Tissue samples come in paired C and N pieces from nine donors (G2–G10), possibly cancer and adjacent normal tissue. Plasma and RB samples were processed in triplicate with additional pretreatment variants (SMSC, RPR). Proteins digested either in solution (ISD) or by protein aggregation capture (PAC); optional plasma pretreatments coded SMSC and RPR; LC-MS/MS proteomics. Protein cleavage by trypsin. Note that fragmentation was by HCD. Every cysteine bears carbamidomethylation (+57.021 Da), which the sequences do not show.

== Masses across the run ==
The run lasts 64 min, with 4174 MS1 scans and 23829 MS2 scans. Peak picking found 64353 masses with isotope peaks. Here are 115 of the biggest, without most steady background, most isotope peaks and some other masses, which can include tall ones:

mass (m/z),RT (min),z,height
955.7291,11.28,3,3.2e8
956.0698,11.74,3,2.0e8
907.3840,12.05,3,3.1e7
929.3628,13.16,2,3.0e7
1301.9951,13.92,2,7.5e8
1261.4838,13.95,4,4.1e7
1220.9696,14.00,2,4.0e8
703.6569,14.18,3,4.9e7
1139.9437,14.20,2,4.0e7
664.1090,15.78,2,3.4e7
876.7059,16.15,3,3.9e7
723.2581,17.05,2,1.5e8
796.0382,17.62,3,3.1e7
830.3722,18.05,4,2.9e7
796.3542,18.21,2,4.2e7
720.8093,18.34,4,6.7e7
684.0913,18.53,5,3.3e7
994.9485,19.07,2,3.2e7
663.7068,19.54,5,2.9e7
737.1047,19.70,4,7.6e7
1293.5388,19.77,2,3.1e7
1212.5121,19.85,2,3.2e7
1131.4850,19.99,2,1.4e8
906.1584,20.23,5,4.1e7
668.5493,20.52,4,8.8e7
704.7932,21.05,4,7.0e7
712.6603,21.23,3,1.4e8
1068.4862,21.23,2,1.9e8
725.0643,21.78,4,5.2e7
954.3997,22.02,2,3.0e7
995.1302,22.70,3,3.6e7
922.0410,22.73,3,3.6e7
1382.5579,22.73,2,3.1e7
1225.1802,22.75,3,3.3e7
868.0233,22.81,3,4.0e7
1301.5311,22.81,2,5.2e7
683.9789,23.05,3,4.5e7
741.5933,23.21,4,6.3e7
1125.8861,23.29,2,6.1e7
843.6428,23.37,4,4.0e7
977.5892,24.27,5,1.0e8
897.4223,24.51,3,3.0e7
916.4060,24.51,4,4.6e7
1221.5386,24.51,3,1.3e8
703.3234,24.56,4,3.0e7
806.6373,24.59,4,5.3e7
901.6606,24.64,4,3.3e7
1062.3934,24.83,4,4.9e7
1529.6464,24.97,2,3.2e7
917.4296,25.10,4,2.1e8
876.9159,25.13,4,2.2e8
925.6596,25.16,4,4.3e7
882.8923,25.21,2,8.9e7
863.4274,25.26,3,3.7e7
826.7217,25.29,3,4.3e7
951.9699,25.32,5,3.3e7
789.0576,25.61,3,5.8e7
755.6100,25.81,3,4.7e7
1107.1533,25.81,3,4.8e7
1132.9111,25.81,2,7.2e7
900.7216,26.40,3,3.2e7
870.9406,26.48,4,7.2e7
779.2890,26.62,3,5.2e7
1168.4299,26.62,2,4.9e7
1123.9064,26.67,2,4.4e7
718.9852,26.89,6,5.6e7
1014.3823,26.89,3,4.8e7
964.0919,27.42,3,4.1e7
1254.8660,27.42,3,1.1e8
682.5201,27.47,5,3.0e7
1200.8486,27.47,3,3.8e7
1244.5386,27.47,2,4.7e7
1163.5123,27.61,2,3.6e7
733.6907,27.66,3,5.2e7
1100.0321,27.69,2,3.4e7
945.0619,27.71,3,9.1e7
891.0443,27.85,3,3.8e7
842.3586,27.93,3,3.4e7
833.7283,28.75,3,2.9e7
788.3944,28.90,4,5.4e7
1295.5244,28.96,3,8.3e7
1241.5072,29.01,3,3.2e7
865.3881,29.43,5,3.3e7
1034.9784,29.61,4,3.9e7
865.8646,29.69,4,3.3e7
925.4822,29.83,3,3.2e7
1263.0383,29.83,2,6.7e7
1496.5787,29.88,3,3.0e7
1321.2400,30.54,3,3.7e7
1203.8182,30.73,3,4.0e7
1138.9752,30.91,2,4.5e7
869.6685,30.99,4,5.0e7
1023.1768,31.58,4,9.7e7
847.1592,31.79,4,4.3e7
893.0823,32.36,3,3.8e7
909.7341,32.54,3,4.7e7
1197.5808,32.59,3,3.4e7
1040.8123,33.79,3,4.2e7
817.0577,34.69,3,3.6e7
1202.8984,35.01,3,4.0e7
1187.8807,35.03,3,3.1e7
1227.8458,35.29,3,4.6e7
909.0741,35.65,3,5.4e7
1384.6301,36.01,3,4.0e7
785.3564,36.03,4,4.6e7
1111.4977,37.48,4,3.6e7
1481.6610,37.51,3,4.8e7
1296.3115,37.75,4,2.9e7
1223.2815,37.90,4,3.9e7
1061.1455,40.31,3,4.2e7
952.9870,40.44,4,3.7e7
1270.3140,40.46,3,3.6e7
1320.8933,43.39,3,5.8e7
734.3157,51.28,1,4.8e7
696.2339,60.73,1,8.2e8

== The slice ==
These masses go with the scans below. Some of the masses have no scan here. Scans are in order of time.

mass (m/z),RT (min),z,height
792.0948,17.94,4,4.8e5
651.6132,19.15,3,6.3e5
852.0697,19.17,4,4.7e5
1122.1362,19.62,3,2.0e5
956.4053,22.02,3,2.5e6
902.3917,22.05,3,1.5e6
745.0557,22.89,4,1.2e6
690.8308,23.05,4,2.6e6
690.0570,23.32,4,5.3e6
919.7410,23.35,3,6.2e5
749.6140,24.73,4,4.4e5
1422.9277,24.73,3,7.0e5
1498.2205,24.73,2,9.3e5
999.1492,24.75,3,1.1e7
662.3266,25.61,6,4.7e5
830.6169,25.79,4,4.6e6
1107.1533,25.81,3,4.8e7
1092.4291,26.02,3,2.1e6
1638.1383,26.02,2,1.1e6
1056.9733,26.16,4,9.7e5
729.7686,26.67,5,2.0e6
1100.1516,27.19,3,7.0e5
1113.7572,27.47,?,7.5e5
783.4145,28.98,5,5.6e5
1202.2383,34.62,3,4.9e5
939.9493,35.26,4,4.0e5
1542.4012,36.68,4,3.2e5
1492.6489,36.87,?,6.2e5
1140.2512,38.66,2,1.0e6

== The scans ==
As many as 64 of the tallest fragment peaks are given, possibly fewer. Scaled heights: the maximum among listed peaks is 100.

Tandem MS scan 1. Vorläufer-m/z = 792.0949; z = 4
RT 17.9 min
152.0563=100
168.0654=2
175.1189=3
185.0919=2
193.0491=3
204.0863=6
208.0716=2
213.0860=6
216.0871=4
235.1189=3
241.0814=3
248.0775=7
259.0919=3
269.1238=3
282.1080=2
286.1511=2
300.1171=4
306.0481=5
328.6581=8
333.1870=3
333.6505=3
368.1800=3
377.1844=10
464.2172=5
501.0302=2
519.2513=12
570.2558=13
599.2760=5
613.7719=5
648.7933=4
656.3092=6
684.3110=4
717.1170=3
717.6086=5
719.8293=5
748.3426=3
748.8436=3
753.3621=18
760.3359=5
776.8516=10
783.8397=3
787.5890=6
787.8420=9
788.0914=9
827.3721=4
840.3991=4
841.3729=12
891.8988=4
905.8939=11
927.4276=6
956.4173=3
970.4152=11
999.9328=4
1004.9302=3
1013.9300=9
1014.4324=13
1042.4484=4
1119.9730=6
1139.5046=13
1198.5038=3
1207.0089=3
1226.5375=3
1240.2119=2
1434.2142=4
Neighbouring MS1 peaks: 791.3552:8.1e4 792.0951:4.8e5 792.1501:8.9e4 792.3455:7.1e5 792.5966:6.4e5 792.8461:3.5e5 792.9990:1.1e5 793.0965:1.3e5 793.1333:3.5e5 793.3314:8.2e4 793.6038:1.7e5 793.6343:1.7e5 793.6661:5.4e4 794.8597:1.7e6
Potential peptides:
1) ERSPEGPREEEAAGGEEESPDSSPHGEASR (firm)
Labelled peaks:
y1	175.1189
internal SP	185.0919
internal PD	213.0860
internal PH	235.1189
internal EE-H2O	241.0814
internal EE	259.0919
b2-NH3	269.1238
internal SPD-H2O	282.1080
b2	286.1511
internal SPD	300.1171
y3	333.1870
y9++	464.2172
y5	519.2513
y11++	570.2558
b5	599.2760
y12++	613.7719
b11++	648.7933
b12++	684.3110
b13++	719.8293
b14++	748.3426
b14++ 13C	748.8436
b15++	776.8516
p-H2O++++	787.5890
p-NH3++++	787.8420
p-NH3++++ 13C	788.0914
y8	840.3991
b16++	841.3729
b17++	905.8939
y9	927.4276
b18++	970.4152
b19-H2O++	1004.9302
b19++	1013.9300
b19++ 13C	1014.4324
y10	1042.4484
b21++	1119.9730
y11	1139.5046
b23++	1207.0089
y12	1226.5375

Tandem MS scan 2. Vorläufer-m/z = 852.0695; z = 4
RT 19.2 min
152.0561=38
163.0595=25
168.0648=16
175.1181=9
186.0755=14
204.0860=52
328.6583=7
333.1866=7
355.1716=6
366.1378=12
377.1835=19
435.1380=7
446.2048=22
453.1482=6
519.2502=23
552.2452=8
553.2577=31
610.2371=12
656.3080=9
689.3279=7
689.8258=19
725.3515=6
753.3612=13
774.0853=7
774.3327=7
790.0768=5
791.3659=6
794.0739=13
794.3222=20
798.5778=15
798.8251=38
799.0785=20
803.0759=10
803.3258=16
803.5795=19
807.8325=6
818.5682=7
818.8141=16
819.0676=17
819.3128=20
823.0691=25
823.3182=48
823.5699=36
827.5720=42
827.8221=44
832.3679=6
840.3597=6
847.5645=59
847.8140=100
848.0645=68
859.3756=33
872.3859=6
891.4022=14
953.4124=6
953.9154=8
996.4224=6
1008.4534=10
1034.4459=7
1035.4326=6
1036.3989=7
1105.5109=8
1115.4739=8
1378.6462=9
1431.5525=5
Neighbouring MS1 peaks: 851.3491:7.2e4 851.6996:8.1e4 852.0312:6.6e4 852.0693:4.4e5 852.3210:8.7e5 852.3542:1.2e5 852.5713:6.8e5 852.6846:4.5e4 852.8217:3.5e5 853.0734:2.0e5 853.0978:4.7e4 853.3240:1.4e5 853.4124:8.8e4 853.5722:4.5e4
Compared with scan 1, the neutral mass is about 239.90 Da heavier. The peaks in common include scan 1's y1, y3 and y5.
Potential peptides:
1) ERS[Phospho]PEGPREEEAAGGEEES[Phospho]PDSS[Phospho]PHGEASR (tentative)
2) ERS[Phospho]PEGPREEEAAGGEEES[Phospho]PDS[Phospho]SPHGEASR (speculative)
The doubt is over which residue is modified.
Labelled peaks for the first candidate:
y1	175.1181
y6++	328.6583
y3	333.1866
b3-H3PO4	355.1716
y7++	377.1835
b3-H2O	435.1380
b3	453.1482
y5	519.2502
y11++	610.2371
y6	656.3080
y7	753.3612
b15-H2O++	807.8325
p-H3PO4++++	827.5720
p-H3PO4++++ 13C	827.8221
b16-H3PO4++	832.3679
p-H2O++++	847.5645
p-NH3++++	847.8140
p-NH3++++ 13C	848.0645

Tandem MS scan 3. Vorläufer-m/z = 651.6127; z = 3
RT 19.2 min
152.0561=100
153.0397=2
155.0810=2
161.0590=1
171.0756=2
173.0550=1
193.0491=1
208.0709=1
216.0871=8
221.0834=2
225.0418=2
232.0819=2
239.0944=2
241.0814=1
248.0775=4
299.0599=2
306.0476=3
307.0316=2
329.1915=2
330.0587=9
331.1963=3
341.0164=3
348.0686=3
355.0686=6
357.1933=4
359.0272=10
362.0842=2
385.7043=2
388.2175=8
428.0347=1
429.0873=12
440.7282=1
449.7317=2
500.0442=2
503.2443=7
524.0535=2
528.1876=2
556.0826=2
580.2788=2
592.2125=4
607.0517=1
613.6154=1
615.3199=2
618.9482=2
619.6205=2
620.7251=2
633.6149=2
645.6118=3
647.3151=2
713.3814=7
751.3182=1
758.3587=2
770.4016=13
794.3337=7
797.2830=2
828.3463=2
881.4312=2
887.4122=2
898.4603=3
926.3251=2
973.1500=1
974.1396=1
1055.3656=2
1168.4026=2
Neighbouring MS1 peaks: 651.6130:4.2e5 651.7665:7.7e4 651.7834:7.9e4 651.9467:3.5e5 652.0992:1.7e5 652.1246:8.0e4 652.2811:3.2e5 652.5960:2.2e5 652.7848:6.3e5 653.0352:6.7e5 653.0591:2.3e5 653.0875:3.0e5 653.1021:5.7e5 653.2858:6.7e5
Potential peptides:
1) DGSNKS[Phospho]GAEEQGPIDGPSK (tentative)
2) DGS[Phospho]NKSGAEEQGPIDGPSK (speculative)
The doubt is over which residue is modified.
Labelled peaks for the first candidate:
b2	173.0550
y3	331.1963
y7++	357.1933
y8++	385.7043
y4	388.2175
y9-H2O++	440.7282
y9++	449.7317
y5	503.2443
b10++	528.1876
b11++	592.2125
p-H3PO4+++	618.9482
b12++	620.7251
p-H2O+++	645.6118
y7	713.3814
y8	770.4016
b8	797.2830
b9-H3PO4	828.3463
y9-NH3	881.4312
y9	898.4603
b9	926.3251
b10	1055.3656

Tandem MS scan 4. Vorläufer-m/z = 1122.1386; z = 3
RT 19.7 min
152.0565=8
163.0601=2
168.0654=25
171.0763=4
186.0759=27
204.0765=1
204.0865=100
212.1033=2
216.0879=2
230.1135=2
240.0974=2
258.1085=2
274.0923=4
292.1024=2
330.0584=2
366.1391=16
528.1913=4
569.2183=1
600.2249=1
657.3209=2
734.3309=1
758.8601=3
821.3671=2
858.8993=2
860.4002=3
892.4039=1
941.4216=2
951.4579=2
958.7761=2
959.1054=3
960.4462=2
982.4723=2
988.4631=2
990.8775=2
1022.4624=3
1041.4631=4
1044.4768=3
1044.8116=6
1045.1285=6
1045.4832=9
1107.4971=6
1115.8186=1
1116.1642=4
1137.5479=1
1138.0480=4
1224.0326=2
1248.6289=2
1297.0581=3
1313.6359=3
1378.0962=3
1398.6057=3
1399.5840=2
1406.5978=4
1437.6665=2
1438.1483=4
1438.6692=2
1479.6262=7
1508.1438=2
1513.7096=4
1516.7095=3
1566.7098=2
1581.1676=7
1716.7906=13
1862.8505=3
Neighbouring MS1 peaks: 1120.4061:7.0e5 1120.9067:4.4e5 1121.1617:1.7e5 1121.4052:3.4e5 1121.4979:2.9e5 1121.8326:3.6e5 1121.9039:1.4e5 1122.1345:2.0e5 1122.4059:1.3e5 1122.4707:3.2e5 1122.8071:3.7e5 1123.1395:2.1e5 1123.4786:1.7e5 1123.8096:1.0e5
Potential peptides:
1) AEPPLNASASDQGEK carrying about 1851 Da of N-glycan of unsettled composition (good)
Labelled peaks:
HexNAc-2H2O	168.0654
HexNAc-H2O	186.0759
HexNAc	204.0865
internal ASA-H2O	212.1033
internal ASA	230.1135
HexHexNAc	366.1391
Hex2HexNAc	528.1913
y13++	657.3209
y7	734.3309
y8	821.3671
Y1++	858.8993
y9	892.4039
Y2++	960.4462
Y3++	1041.4631
y13	1313.6359
Y0	1513.7096
Y1	1716.7906
Y1+Fuc	1862.8505

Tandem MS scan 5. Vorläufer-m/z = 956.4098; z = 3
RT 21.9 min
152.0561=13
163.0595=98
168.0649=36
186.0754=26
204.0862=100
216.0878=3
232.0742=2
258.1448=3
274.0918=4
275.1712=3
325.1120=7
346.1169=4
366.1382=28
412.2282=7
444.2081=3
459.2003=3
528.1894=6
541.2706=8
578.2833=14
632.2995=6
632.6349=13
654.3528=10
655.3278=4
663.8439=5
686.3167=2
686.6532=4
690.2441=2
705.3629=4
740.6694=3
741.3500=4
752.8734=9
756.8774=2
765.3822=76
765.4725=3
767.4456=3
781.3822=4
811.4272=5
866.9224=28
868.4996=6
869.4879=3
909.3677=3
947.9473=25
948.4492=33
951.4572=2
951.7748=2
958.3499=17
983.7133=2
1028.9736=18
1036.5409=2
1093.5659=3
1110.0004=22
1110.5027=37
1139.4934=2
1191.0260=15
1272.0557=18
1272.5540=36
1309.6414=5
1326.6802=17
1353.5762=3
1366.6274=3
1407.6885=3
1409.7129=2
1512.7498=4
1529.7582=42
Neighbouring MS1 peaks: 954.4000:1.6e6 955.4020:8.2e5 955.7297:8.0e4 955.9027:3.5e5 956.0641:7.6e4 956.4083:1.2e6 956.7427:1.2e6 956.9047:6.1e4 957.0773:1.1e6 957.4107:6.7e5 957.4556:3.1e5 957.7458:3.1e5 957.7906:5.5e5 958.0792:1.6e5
Potential peptides:
1) CANITIIEHQK carrying about 1541 Da of N-glycan of unsettled composition (good)
Labelled peaks:
HexNAc-2H2O	168.0649
HexNAc-H2O	186.0754
HexNAc	204.0862
b2	232.0742
y2-NH3	258.1448
y2	275.1712
b3	346.1169
HexHexNAc	366.1382
y3	412.2282
b4	459.2003
Hex2HexNAc	528.1894
y4	541.2706
Y2+++	578.2833
Y3+++	632.2995
Y3+++ 13C	632.6349
y5	654.3528
Y0++	663.8439
Y4+++	686.3167
Y4+++ 13C	686.6532
Y1++	765.3822
y6	767.4456
Y2++	866.9224
Y3++	947.9473
Y3++ 13C	948.4492
Y4++	1028.9736
Y5++	1110.0004
Y5++ 13C	1110.5027
Y0	1326.6802
Y1	1529.7582

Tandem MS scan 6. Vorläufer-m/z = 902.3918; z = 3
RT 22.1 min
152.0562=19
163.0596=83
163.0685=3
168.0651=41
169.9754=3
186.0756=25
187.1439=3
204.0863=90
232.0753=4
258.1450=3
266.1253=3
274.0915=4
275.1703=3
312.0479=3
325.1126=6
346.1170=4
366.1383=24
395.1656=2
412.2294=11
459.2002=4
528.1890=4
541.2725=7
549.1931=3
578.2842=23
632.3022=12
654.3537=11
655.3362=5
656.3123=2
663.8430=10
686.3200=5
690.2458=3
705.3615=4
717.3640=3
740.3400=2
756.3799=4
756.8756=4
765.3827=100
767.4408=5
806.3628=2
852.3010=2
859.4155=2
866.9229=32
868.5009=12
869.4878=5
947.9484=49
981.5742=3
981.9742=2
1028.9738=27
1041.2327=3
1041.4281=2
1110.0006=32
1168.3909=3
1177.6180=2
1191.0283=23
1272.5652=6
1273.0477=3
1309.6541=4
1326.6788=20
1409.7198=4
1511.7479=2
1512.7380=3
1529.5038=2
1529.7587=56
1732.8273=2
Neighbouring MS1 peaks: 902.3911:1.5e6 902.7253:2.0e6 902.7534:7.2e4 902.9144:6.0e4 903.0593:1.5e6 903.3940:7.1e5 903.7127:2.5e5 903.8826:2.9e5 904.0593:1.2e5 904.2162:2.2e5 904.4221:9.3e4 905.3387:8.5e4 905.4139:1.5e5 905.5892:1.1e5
Potential peptides:
1) CAN[Glycan:HexNAc2Hex6]ITIIEHQK (good)
Labelled peaks:
HexNAc-2H2O	168.0651
HexNAc-H2O	186.0756
HexNAc	204.0863
b2	232.0753
y2-NH3	258.1450
internal HQ	266.1253
y2	275.1703
b3	346.1170
HexHexNAc	366.1383
internal EHQ	395.1656
y3	412.2294
b4	459.2002
Hex2HexNAc	528.1890
y4	541.2725
Y2+++	578.2842
Y3+++	632.3022
y5	654.3537
b6-NH3	656.3123
Y0++	663.8430
Y4+++	686.3200
Y5+++	740.3400
Y1++	765.3827
y6	767.4408
Y2++	866.9229
y7	868.5009
Y3++	947.9484
y8	981.5742
Y4++	1028.9738
Y5++	1110.0006
Y0	1326.6788
Y1	1529.7587
Y2	1732.8273

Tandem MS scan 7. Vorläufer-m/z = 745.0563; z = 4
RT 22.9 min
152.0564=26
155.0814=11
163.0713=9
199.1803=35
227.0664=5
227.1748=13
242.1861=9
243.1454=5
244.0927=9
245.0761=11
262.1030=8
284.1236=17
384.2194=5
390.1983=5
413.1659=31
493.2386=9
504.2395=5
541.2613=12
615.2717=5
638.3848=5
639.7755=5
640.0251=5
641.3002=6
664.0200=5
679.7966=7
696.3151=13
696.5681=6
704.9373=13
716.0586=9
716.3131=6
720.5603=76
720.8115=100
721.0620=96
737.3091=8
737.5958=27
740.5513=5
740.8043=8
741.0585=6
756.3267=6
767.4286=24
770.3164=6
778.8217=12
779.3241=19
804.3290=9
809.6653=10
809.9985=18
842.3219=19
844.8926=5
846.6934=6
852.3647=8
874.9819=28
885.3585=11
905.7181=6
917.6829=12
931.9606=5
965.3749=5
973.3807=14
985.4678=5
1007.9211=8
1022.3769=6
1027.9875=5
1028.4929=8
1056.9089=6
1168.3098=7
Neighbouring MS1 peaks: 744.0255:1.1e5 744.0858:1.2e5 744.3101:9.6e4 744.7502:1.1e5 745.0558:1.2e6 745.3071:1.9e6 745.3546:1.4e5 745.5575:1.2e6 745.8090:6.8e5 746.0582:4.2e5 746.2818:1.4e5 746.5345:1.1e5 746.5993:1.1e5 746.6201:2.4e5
Potential peptides:
1) LLKPGEEPS[Phospho]EYT[Phospho]DEEDTKDHNKQD (fair)
2) LLKPGEEPS[Phospho]EY[Phospho]TDEEDTKDHNKQD (speculative)
3) LLKPGEEPSEY[Phospho]T[Phospho]DEEDTKDHNKQD (speculative)
The doubt is over which residue is modified.
Labelled peaks for the first candidate:
a2	199.1803
b2	227.1748
y2-H2O	244.0927
y2-NH3	245.0761
y2	262.1030
internal PGE	284.1236
b7++	384.2194
y3	390.1983
internal PGEE	413.1659
y8++	493.2386
y4	504.2395
y10++	615.2717
b6	638.3848
y5	641.3002
y11++	679.7966
p-H3PO4++++	720.5603
p-H3PO4++++ 13C	720.8115
p-H3PO4++++ 13C2	721.0620
y12++	737.3091
y17+++	737.5958
p-H2O++++	740.5513
p-NH3++++	740.8043
p-NH3++++ 13C	741.0585
y6	756.3267
b7	767.4286
y13-H3PO4++	778.8217
y13-H3PO4++ 13C	779.3241
y21+++	874.9819
y22+++	917.6829
y8	985.4678
y17-H3PO4++	1056.9089

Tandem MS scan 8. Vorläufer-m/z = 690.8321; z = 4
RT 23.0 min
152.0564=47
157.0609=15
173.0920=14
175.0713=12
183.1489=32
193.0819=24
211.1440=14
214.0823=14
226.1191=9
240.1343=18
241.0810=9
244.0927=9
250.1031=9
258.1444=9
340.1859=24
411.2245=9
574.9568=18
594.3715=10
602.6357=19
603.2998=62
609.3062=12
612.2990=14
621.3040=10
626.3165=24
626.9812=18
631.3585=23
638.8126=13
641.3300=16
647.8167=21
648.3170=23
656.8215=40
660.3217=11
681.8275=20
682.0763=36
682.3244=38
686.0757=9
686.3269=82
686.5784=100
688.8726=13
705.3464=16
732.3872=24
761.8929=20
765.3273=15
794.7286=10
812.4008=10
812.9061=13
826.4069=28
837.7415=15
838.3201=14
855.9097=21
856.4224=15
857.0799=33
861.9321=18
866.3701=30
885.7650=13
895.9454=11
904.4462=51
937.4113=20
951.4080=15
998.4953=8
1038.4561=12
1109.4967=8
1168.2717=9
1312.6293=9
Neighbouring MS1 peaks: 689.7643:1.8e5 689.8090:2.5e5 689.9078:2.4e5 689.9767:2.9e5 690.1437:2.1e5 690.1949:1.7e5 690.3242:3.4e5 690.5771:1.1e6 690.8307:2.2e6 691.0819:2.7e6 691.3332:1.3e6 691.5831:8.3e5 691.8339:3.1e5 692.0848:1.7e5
Potential peptides:
1) EKKPAEQAEETAPIEATATKEEEGSS (firm)
Labelled peaks:
internal TA	173.0920
y2-H2O	175.0713
internal PI-CO	183.1489
y2	193.0819
internal PI	211.1440
b2-H2O	240.1343
y3	250.1031
b2	258.1444
internal PIE	340.1859
internal APIE	411.2245
b16+++	574.9568
b11-H2O++	612.2990
b11++	621.3040
b12-H2O++	647.8167
b12-NH3++	648.3170
b12++	656.8215
p-H2O++++	686.3269
p-NH3++++	686.5784
b13++	705.3464
b14++	761.8929
y7	765.3273
b22+++	794.7286
b15++	826.4069
b23+++	837.7415
b16++	861.9321
y8	866.3701
b25+++	885.7650
y9	937.4113
b19++	998.4953
y10	1038.4561
y11	1109.4967
b12	1312.6293

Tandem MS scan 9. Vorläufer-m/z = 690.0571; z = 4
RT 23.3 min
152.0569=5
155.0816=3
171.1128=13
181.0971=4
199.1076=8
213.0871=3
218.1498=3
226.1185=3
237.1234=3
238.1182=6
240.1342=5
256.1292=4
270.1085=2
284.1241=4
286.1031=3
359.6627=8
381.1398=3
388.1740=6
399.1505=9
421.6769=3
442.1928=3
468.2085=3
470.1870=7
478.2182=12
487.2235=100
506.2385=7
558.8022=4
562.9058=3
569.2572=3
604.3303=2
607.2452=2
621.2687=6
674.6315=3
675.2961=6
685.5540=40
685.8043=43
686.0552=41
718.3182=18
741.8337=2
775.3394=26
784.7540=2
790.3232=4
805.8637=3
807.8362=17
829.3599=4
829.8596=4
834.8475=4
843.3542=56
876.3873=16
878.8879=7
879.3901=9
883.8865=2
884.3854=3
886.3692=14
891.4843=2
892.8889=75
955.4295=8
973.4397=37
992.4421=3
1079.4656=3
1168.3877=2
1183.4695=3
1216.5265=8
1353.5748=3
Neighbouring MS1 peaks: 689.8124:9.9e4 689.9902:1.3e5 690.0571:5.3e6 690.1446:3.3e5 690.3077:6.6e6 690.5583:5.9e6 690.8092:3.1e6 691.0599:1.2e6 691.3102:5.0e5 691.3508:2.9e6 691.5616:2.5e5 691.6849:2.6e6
Potential peptides:
1) SSEKNEDFAAHPGEDAVPTGPDCQAK (firm)
Labelled peaks:
internal PG	155.0816
internal AV	171.1128
internal PT-H2O	181.0971
internal PT	199.1076
internal PD	213.0871
y2	218.1498
internal PTG-H2O	238.1182
internal PTG	256.1292
internal GPD	270.1085
internal PGE	284.1241
b3-H2O	286.1031
y6++	359.6627
y7++	388.1740
internal PGED	399.1505
internal PTGPD	468.2085
internal PGEDA	470.1870
y9-H2O++	478.2182
y9++	487.2235
y4	506.2385
internal PGEDAV	569.2572
y5	621.2687
b6	675.2961
p-H2O++++	685.5540
b13++	685.8043
y6	718.3182
y7	775.3394
b7	790.3232
b15++	807.8362
b16-NH3++	834.8475
b16++	843.3542
y8	876.3873
b17-H2O++	883.8865
b17-H2O++ 13C	884.3854
b17++	892.8889
y9-H2O	955.4295
y9	973.4397
b10	1079.4656
b11	1216.5265
b13-NH3	1353.5748

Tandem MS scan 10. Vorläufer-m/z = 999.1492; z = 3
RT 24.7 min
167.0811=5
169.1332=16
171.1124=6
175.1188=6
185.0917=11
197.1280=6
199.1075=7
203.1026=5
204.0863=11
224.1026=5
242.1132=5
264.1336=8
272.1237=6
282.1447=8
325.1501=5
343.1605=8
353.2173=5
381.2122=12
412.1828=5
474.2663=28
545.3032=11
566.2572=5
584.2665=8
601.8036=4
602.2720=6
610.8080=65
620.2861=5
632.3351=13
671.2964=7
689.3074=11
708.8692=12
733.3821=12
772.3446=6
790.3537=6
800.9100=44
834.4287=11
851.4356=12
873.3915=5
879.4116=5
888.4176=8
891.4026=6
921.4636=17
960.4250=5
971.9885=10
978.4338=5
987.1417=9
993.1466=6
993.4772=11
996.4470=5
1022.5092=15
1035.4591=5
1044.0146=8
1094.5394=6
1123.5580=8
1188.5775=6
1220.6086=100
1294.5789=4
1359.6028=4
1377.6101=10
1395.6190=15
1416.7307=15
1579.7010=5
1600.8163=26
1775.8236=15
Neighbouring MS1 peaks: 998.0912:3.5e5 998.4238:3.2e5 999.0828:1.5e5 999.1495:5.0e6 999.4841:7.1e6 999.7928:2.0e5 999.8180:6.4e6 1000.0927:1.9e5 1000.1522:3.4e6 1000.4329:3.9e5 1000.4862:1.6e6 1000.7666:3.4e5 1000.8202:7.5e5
Potential peptides:
1) TTSASTASTTSGPGSTPSPVPTTSTTSAPTTR (firm)
Labelled peaks:
internal PV-CO	169.1332
internal TP-CO	171.1124
y1	175.1188
b2-H2O	185.0917
internal PV	197.1280
internal TP	199.1075
b2	203.1026
internal SGP-H2O	224.1026
internal SGP	242.1132
internal PSP-H2O	264.1336
b3-H2O	272.1237
internal PSP	282.1447
b4-H2O	343.1605
internal PSPV	381.2122
y4	474.2663
y5	545.3032
y12-H2O++	601.8036
b7-H2O	602.2720
y12++	610.8080
b7	620.2861
y6	632.3351
b8-H2O	689.3074
y14++	708.8692
y7	733.3821
b9-H2O	790.3537
y16++	800.9100
y8	834.4287
y17++	851.4356
b10-H2O	891.4026
y9	921.4636
y20++	971.9885
b11-H2O	978.4338
p-H2O+++	993.1466
p-NH3+++	993.4772
b11	996.4470
y10	1022.5092
b12-H2O	1035.4591
y22++	1044.0146
y23++	1094.5394
y11	1123.5580
y25++	1188.5775
y12	1220.6086
b15	1294.5789
b16-H2O	1377.6101
b16	1395.6190
y14	1416.7307
b18	1579.7010
y16	1600.8163
b20	1775.8236

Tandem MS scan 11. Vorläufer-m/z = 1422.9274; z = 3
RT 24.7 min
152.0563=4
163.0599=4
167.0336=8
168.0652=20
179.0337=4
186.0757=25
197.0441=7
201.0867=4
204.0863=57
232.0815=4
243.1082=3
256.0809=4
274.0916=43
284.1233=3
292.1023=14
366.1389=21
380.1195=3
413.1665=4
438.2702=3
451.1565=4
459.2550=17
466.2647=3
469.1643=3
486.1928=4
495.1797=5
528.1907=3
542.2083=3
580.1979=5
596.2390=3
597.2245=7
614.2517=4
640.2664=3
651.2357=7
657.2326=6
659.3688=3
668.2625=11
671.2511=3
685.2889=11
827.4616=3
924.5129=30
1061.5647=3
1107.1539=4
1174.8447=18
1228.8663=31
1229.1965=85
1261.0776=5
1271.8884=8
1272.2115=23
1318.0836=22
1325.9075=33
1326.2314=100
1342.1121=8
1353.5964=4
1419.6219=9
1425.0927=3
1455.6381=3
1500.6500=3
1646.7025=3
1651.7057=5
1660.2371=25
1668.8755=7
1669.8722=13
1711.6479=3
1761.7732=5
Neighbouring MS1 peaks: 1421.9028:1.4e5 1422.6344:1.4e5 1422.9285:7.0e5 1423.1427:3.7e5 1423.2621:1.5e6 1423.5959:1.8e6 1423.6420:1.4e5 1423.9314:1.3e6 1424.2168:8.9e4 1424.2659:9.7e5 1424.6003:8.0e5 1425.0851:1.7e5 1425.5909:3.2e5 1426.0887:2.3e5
Potential peptides: none found

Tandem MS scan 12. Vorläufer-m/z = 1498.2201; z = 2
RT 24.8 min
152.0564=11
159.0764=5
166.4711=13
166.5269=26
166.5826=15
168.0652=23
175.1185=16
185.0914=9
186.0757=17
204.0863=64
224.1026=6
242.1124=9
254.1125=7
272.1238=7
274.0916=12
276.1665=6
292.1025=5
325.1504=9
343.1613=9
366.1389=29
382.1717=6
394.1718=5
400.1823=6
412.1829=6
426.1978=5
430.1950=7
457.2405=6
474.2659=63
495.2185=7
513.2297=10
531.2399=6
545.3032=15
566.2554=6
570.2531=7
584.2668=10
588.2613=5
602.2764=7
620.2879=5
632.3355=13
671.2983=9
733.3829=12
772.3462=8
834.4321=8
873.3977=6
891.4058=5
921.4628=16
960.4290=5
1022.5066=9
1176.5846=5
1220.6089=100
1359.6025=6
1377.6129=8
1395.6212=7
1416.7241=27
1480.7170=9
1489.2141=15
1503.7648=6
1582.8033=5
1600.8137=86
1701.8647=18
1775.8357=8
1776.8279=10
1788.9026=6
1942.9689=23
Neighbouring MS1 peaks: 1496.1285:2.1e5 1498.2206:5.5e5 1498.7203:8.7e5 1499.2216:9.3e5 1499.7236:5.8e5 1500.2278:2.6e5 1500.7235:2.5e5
Same neutral mass as scan 10, at another charge and at about the same time. Recurring here: scan 10's y6, y7, y8, y9, y10, y12, y14 and y16.
Potential peptides:
1) TTSASTASTTSGPGSTPSPVPTTSTTSAPTTR (firm)
Labelled peaks:
internal SA	159.0764
y1	175.1185
b2-H2O	185.0914
internal SGP-H2O	224.1026
internal SGP	242.1124
b3-H2O	272.1238
y2	276.1665
b4-H2O	343.1613
b5-H2O	430.1950
y4-NH3	457.2405
y4	474.2659
b6-H2O	531.2399
y5	545.3032
b7-H2O	602.2764
b7	620.2879
y6	632.3355
y7	733.3829
y8	834.4321
b10-H2O	891.4058
y9	921.4628
y10	1022.5066
y12	1220.6089
b16-H2O	1377.6129
b16	1395.6212
y14	1416.7241
p-H2O++	1489.2141
y15	1503.7648
y16-H2O	1582.8033
y16	1600.8137
y17	1701.8647
b20	1775.8357
b20 13C	1776.8279
y18	1788.9026
y20	1942.9689

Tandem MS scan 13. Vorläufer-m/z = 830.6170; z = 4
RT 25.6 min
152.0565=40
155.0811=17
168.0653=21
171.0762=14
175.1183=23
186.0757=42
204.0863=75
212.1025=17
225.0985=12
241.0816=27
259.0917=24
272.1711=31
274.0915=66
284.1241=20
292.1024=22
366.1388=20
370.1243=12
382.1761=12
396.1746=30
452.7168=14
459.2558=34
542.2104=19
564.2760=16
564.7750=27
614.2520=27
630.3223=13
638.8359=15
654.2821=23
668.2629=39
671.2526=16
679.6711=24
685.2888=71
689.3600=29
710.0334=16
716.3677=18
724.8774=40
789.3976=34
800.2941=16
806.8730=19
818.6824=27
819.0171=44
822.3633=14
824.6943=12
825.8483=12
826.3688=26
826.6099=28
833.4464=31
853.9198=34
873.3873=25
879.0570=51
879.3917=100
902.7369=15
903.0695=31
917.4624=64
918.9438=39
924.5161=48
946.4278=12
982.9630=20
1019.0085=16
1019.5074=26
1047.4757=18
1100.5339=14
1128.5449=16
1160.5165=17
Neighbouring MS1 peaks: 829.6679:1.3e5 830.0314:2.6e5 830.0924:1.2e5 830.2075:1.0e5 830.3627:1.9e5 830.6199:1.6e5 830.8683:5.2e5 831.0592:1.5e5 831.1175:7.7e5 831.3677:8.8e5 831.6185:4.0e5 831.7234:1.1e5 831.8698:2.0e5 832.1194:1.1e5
Potential peptides:
1) AEGNNQAPGEEEEEEEEATNTHPPASLPSQK (good)
Labelled peaks:
internal PGE	284.1241
y4	459.2558
internal PGEEE	542.2104
b6	614.2520
y12-NH3++	630.3223
y12++	638.8359
b7-NH3	668.2629
internal PGEEEE	671.2526
b7	685.2888
y13++	689.3600
y14-NH3++	716.3677
y14++	724.8774
y15++	789.3976
y16++	853.9198
y24+++	879.0570
y24+++ 13C	879.3917
y25+++	902.7369
y25+++ 13C	903.0695
y9	924.5161
y18++	982.9630
y19++	1047.4757

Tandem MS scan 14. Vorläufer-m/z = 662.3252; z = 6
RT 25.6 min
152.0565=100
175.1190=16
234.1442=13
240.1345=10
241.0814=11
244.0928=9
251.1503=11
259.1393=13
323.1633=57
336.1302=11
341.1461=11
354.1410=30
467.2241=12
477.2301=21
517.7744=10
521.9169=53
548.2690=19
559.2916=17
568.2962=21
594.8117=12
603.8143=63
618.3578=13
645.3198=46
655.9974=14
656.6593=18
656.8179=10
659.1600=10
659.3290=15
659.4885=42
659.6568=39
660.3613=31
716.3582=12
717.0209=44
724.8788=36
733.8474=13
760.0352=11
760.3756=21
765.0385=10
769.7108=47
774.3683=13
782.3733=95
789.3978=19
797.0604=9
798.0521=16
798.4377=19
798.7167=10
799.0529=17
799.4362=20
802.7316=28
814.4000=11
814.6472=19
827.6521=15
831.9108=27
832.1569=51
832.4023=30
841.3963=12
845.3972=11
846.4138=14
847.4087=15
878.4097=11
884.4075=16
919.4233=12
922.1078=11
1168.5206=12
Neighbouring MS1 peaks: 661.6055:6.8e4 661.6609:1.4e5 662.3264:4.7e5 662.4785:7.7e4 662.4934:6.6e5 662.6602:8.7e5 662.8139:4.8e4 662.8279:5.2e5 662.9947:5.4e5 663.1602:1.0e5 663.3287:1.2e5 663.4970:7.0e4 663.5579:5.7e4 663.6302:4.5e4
Potential peptides:
1) SEHLSVRPQTALEENETQKEVPQDQHLEAPADQSK (firm)
Labelled peaks:
y2	234.1442
internal APA	240.1345
internal EN	244.0928
internal HL	251.1503
y6++	323.1633
b3-H2O	336.1302
internal PQD	341.1461
b3	354.1410
b4	467.2241
y4	477.2301
b9++	517.7744
y14+++	521.9169
y5	548.2690
b10-H2O++	559.2916
b10++	568.2962
b11-H2O++	594.8117
b11++	603.8143
y6	645.3198
p-H2O^6	659.3290
p-NH3^6	659.4885
p-NH3^6 13C	659.6568
b12++	660.3613
y7	716.3582
y19+++	717.0209
b13++	724.8788
y13++	733.8474
y20+++	760.0352
y20+++ 13C	760.3756
b20+++	769.7108
y14++	782.3733
b14++	789.3978
y21+++	798.0521
b21+++	802.7316
y15++	831.9108
y8	845.3972
b15++	846.4138

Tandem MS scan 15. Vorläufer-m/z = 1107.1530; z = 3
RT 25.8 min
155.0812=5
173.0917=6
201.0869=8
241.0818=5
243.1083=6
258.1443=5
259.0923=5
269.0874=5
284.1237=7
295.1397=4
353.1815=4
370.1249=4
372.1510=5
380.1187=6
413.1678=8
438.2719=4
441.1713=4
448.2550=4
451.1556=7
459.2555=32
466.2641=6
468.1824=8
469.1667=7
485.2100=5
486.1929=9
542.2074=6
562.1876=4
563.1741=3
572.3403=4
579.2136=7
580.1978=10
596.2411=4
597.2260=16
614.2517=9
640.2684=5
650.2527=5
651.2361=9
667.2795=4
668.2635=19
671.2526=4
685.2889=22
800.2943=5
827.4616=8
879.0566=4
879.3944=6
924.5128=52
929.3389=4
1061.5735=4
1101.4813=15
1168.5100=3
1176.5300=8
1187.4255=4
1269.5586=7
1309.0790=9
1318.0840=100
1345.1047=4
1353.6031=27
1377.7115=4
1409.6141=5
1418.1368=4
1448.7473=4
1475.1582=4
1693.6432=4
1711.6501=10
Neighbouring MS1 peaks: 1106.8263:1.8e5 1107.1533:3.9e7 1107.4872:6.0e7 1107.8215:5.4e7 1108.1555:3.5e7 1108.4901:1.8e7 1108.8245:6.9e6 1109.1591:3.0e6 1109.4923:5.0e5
The same neutral mass as scan 13, at another charge and at about the same time. Shared peaks include that scan's b6, b7, y4 and y9.
Potential peptides:
1) AEGNNQAPGEEEEEEEEATNTHPPASLPSQK (good)
Labelled peaks:
internal PG	155.0812
a2	173.0917
b2	201.0869
internal EE-H2O	241.0818
internal NQ	243.1083
y2-NH3	258.1443
internal EE	259.0923
internal PGE	284.1237
internal PPAS	353.1815
b4	372.1510
internal PGEE	413.1678
y4	459.2555
internal PPASL	466.2641
b5-H2O	468.1824
b5-NH3	469.1667
b5	486.1929
internal PGEEE	542.2074
y5	572.3403
b6-H2O	596.2411
b6-NH3	597.2260
b6	614.2517
b7-H2O	667.2795
b7-NH3	668.2635
internal PGEEEE	671.2526
b7	685.2889
y8	827.4616
y9	924.5128
y10	1061.5735
p-NH3+++	1101.4813
y21++	1176.5300
y23++	1269.5586
y24-H2O++	1309.0790
y24++	1318.0840
y25++	1353.6031
y13	1377.7115
y14	1448.7473

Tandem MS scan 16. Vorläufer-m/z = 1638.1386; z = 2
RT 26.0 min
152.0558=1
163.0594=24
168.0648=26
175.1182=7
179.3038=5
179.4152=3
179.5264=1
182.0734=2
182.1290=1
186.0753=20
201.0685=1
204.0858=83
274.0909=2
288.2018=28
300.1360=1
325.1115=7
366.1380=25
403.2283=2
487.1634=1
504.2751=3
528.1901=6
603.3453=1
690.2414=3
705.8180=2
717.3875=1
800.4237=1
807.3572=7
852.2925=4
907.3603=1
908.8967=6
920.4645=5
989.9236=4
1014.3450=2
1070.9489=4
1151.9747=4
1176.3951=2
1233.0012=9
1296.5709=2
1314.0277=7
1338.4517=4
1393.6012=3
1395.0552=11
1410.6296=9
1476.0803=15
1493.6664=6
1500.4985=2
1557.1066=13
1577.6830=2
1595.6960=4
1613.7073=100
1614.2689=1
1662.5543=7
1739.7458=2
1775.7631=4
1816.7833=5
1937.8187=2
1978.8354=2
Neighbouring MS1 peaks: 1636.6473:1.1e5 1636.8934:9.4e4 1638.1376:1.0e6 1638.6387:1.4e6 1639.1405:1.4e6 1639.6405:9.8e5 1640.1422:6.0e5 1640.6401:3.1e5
Potential peptides:
1) MSVCTDN[Glycan:HexNAc2Hex9]VTDLR (good)
Labelled peaks:
HexNAc-2H2O	168.0648
y1	175.1182
HexNAc-H2O	186.0753
b2-H2O	201.0685
HexNAc	204.0858
y2	288.2018
b3-H2O	300.1360
HexHexNAc	366.1380
y3	403.2283
y4	504.2751
Hex2HexNAc	528.1901
y5	603.3453
Y0++	705.8180
y6	717.3875
Y1++	807.3572
b8	907.3603
Y2++	908.8967
Y3++	989.9236
Y4++	1070.9489
Y5++	1151.9747
Y0	1410.6296
Y1	1613.7073
Y2	1816.7833
Y3	1978.8354

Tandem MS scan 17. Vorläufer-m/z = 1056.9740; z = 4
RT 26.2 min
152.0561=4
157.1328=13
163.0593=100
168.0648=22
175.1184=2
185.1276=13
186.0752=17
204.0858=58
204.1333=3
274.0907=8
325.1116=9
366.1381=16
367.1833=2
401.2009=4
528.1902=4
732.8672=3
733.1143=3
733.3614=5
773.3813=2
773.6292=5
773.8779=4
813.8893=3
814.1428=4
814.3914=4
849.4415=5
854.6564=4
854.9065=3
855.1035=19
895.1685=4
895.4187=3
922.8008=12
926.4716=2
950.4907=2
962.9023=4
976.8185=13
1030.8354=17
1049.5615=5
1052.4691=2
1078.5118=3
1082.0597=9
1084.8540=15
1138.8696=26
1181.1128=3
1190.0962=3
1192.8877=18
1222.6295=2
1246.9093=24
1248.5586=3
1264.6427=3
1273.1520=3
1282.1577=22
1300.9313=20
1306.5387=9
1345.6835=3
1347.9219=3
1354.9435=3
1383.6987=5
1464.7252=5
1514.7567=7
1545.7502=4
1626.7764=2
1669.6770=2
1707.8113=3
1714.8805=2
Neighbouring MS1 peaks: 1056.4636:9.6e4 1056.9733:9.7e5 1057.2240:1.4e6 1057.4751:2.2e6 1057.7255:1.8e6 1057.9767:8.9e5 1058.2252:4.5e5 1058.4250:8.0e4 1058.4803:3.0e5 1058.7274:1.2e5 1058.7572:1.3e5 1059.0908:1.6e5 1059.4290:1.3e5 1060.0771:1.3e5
Potential peptides:
1) IATDPTIHTVPEGRPVNVCVGK carrying about 1865 Da of N-glycan of unsettled composition (good)
Labelled peaks:
a2	157.1328
HexNAc-2H2O	168.0648
b2	185.1276
HexNAc-H2O	186.0752
HexNAc	204.0858
y2	204.1333
HexHexNAc	366.1381
b4	401.2009
Hex2HexNAc	528.1902
Y3++++	732.8672
Y3++++ 13C	733.1143
Y3++++ 13C2	733.3614
Y4++++	773.3813
Y4++++ 13C	773.6292
Y4++++ 13C2	773.8779
Y5++++	813.8893
Y5++++ 13C	814.1428
Y5++++ 13C2	814.3914
b8	849.4415
Y1+++	855.1035
Y2+++	922.8008
b9	950.4907
Y3+++	976.8185
Y4+++	1030.8354
b10	1049.5615
Y5+++	1084.8540
Y1++	1282.1577
Y2++	1383.6987
Y3++	1464.7252
Y4++	1545.7502
Y5++	1626.7764

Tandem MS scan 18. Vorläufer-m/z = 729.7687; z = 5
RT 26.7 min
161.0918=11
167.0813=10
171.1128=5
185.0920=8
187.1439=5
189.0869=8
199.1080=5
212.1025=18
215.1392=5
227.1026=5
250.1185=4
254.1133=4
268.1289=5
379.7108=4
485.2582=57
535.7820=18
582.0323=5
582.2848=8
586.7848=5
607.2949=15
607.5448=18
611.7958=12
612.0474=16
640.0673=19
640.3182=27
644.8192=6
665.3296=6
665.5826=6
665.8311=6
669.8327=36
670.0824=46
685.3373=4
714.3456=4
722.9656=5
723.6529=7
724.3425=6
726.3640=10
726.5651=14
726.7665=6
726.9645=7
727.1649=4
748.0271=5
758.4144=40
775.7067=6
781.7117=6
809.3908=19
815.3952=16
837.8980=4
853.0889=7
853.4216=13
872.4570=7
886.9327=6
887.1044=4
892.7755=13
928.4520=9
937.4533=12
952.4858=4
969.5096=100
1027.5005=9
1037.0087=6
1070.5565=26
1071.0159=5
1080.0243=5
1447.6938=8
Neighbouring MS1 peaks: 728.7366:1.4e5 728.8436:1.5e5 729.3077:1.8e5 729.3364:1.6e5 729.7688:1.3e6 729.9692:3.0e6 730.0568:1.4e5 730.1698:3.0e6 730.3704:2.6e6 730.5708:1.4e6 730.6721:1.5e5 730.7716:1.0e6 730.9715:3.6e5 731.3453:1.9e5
Potential peptides: unassigned

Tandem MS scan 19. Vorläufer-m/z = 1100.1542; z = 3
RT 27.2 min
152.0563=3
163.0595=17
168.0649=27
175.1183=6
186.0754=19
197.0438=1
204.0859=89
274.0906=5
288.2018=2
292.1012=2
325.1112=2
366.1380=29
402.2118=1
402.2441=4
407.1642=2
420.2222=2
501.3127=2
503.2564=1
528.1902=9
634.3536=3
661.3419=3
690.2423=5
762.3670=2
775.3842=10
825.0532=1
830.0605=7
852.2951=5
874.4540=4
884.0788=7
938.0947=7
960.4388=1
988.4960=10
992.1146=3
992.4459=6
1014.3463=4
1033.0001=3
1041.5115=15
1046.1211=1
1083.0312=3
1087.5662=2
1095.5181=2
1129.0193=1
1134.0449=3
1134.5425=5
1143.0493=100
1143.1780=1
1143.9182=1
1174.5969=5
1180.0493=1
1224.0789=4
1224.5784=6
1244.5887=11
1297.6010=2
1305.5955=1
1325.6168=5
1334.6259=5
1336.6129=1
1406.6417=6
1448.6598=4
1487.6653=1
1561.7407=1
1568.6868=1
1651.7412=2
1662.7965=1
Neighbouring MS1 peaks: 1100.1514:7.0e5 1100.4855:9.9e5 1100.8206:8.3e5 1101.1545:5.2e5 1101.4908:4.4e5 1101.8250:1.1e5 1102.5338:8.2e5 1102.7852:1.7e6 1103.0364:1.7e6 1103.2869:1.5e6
Potential peptides:
1) KYQTLNCSVNVNCVNIR with an N-glycan of about 1216 Da, composition not settled (good)
Labelled peaks:
HexNAc-2H2O	168.0649
y1	175.1183
HexNAc-H2O	186.0754
HexNAc	204.0859
y2	288.2018
HexHexNAc	366.1380
b3-H2O	402.2118
y3	402.2441
b3	420.2222
y4	501.3127
b4-H2O	503.2564
Hex2HexNAc	528.1902
b5	634.3536
y5	661.3419
Y1+++	762.3670
y6	775.3842
Y2+++	830.0605
y7	874.4540
Y3+++	884.0788
Y4+++	938.0947
y8	988.4960
Y5+++	992.1146
Y5+++ 13C	992.4459
Y0++	1041.5115
y9	1087.5662
Y1++	1143.0493
y10	1174.5969
Y2++	1244.5887
Y3++	1325.6168
y11	1334.6259
Y4++	1406.6417
y12	1448.6598
Y5++	1487.6653
y13	1561.7407
y14	1662.7965

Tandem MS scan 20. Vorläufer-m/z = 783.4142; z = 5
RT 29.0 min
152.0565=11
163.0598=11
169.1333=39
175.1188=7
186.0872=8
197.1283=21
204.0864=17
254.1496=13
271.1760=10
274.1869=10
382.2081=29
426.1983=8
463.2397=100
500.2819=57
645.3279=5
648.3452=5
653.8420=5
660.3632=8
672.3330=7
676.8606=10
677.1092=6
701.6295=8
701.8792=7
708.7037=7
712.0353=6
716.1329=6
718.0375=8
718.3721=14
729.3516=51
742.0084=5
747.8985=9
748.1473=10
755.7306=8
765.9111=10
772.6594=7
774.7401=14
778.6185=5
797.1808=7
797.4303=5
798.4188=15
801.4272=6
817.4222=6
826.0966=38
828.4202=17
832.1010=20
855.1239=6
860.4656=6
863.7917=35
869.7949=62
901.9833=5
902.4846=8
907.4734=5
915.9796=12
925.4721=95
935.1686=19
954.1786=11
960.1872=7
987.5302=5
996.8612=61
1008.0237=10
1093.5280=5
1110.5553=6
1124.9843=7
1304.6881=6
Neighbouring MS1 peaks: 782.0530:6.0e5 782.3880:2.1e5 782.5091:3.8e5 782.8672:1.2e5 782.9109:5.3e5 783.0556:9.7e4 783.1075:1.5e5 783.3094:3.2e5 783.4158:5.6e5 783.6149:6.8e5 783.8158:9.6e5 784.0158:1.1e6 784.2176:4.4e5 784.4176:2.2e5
Potential peptides:
1) LREGAAPGAARPTAPNAQTPSHLGATLPVGQPVGGDPEVR (firm)
Labelled peaks:
internal PV-CO	169.1333
y1	175.1188
internal NA	186.0872
internal PV	197.1283
internal PVG	254.1496
y2	274.1869
b3-NH3	382.2081
internal PVGGD	426.1983
y9++	463.2397
y4	500.2819
y13-NH3++	645.3279
y13++	653.8420
b14++	660.3632
y6	672.3330
b22+++	718.0375
b22+++ 13C	718.3721
y7	729.3516
b23+++	755.7306
b16++	765.9111
b24+++	774.7401
b25+++	798.4188
b17++	801.4272
y8	828.4202
b26+++	832.1010
b27+++	869.7949
b19++	915.9796
y9	925.4721
b29+++	935.1686
b30+++	954.1786
b31+++	996.8612
b21++	1008.0237
y11-NH3	1093.5280
y11	1110.5553

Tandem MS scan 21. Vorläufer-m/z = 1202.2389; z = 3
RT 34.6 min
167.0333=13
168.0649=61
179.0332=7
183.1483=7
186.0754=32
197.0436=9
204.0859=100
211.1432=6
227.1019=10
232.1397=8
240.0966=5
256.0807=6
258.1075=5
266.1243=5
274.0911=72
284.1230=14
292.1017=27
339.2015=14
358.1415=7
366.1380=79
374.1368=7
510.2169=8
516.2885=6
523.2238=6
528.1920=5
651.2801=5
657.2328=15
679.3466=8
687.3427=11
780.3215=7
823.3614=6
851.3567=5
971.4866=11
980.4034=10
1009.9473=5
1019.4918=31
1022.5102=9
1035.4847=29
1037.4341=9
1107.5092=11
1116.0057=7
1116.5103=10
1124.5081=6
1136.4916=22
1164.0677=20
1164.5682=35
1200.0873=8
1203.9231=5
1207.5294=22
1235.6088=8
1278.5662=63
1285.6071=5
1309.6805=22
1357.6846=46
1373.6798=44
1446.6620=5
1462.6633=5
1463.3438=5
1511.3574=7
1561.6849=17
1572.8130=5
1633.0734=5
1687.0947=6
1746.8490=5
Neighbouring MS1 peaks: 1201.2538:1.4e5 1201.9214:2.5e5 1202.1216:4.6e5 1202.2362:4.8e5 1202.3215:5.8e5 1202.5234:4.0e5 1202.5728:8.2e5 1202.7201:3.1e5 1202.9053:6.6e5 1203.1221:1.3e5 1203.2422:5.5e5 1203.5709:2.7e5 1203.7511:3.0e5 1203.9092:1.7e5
Potential peptides:
1) HQQEQEAEGVAAPADPEMVTLPLQPSSTM[Oxidation]GQVGR (fair)
2) HQQEQEAEGVAAPADPEM[Oxidation]VTLPLQPSSTMGQVGR (speculative)
The doubt is over which residue is modified.
Labelled peaks for the first candidate:
y2	232.1397
internal AEG-H2O	240.0966
internal AEG	258.1075
b2	266.1243
internal PAD	284.1230
internal PLQ	339.2015
internal PEM	358.1415
internal PADPE	510.2169
y5	516.2885
b4	523.2238
b5	651.2801
y13++	687.3427
b6	780.3215
a7	823.3614
b7	851.3567
y10-CH4SO	971.4866
b8	980.4034
y19++	1022.5102
y10	1035.4847
b9	1037.4341
b21-H2O++	1107.5092
b21++	1116.5103
b10	1136.4916
y22++	1164.0677
y22++ 13C	1164.5682
b11	1207.5294
b12	1278.5662
b24++	1285.6071
y13-CH4SO	1309.6805
y13	1373.6798
b14	1446.6620
b15	1561.6849

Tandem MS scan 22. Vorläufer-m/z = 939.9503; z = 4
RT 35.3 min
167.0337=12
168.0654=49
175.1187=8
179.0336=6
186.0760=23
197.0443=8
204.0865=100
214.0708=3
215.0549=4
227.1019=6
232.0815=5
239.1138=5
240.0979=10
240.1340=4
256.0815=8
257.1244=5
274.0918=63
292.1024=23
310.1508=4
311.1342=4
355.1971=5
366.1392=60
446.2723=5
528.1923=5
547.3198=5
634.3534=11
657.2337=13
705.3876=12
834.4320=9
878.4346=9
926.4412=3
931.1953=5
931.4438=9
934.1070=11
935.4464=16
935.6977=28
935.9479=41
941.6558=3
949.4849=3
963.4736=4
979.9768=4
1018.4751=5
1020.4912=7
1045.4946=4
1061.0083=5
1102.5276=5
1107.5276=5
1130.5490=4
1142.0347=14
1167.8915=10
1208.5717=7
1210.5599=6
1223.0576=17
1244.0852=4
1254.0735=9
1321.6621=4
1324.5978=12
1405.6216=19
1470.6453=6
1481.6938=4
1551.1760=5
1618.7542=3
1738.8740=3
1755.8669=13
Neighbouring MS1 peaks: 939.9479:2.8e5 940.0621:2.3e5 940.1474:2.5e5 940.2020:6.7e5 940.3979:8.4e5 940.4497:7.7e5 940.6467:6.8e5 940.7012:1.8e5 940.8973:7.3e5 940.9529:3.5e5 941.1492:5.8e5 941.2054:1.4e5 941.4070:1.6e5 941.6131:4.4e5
Potential peptides:
1) QQAPEKPGEATLSCGLLQTEHCLTSGEEASTSALR (firm)
Labelled peaks:
y1	175.1187
b2-H2O	239.1138
b2-NH3	240.0979
b2	257.1244
b3-H2O	310.1508
b3-NH3	311.1342
internal PEK	355.1971
y4	446.2723
y5	547.3198
y6	634.3534
y7	705.3876
y8	834.4320
y26+++	931.4438
p-H2O++++	935.4464
p-NH3++++	935.6977
p-NH3++++ 13C	935.9479
y9	963.4736
y10	1020.4912
y19++	1045.4946
b20-H2O++	1061.0083
y11	1107.5276
y21++	1130.5490
y12	1208.5717
y22++	1210.5599
y23++	1254.0735
y13	1321.6621
y14	1481.6938
y15	1618.7542

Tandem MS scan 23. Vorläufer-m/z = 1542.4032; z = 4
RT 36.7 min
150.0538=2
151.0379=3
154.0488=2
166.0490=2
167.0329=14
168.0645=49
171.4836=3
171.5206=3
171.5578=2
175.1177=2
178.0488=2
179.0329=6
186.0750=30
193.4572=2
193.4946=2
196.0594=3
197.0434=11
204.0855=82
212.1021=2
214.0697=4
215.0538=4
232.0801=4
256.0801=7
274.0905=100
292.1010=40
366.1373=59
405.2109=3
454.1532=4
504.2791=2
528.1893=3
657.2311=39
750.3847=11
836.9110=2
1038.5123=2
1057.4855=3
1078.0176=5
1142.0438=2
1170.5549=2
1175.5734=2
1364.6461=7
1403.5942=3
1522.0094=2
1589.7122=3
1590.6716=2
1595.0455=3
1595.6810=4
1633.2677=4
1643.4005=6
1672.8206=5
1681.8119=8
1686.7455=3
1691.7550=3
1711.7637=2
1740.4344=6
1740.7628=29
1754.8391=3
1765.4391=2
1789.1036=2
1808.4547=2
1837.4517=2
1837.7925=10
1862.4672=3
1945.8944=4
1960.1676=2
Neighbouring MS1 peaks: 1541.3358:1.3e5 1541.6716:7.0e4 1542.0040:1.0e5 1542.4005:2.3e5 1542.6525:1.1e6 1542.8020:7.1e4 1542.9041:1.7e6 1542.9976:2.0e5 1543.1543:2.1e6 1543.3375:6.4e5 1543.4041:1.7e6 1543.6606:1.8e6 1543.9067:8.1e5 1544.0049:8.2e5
Potential peptides: no confident match

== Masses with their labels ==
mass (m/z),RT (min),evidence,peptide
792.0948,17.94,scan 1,ERSPEGPREEEAAGGEEESPDSSPHGEASR
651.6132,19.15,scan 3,DGSNKS[Phospho]GAEEQGPIDGPSK (site uncertain)
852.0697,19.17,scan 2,ERS[Phospho]PEGPREEEAAGGEEES[Phospho]PDSS[Phospho]PHGEASR (uncertain)
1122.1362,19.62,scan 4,AEPPLNASASDQGEK carrying about 1851 Da of N-glycan of unsettled composition
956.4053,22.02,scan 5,"CANITIIEHQK, glycosylated (about 1541 Da of glycan, composition uncertain)"
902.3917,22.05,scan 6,CAN[Glycan:HexNAc2Hex6]ITIIEHQK
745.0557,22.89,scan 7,LLKPGEEPS[Phospho]EYT[Phospho]DEEDTKDHNKQD (site uncertain)
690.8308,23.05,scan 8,EKKPAEQAEETAPIEATATKEEEGSS
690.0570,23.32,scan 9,SSEKNEDFAAHPGEDAVPTGPDCQAK
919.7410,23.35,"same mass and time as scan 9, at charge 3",SSEKNEDFAAHPGEDAVPTGPDCQAK
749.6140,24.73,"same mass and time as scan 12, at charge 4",TTSASTASTTSGPGSTPSPVPTTSTTSAPTTR
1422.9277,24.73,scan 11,unknown
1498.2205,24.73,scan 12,TTSASTASTTSGPGSTPSPVPTTSTTSAPTTR
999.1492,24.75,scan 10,TTSASTASTTSGPGSTPSPVPTTSTTSAPTTR
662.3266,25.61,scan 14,SEHLSVRPQTALEENETQKEVPQDQHLEAPADQSK
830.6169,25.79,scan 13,AEGNNQAPGEEEEEEEEATNTHPPASLPSQK
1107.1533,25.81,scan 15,AEGNNQAPGEEEEEEEEATNTHPPASLPSQK
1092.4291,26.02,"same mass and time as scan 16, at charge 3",MSVCTDN[Glycan:HexNAc2Hex9]VTDLR
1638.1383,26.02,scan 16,MSVCTDN[Glycan:HexNAc2Hex9]VTDLR
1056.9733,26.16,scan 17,"IATDPTIHTVPEGRPVNVCVGK, glycosylated (about 1865 Da of glycan, composition uncertain)"
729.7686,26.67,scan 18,unknown
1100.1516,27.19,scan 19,KYQTLNCSVNVNCVNIR plus an N-glycan near 1216 Da; its composition is open
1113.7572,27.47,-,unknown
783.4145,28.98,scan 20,LREGAAPGAARPTAPNAQTPSHLGATLPVGQPVGGDPEVR
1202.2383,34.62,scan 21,HQQEQEAEGVAAPADPEMVTLPLQPSSTM[Oxidation]GQVGR (site uncertain)
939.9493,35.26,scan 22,QQAPEKPGEATLSCGLLQTEHCLTSGEEASTSALR
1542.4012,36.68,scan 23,unknown
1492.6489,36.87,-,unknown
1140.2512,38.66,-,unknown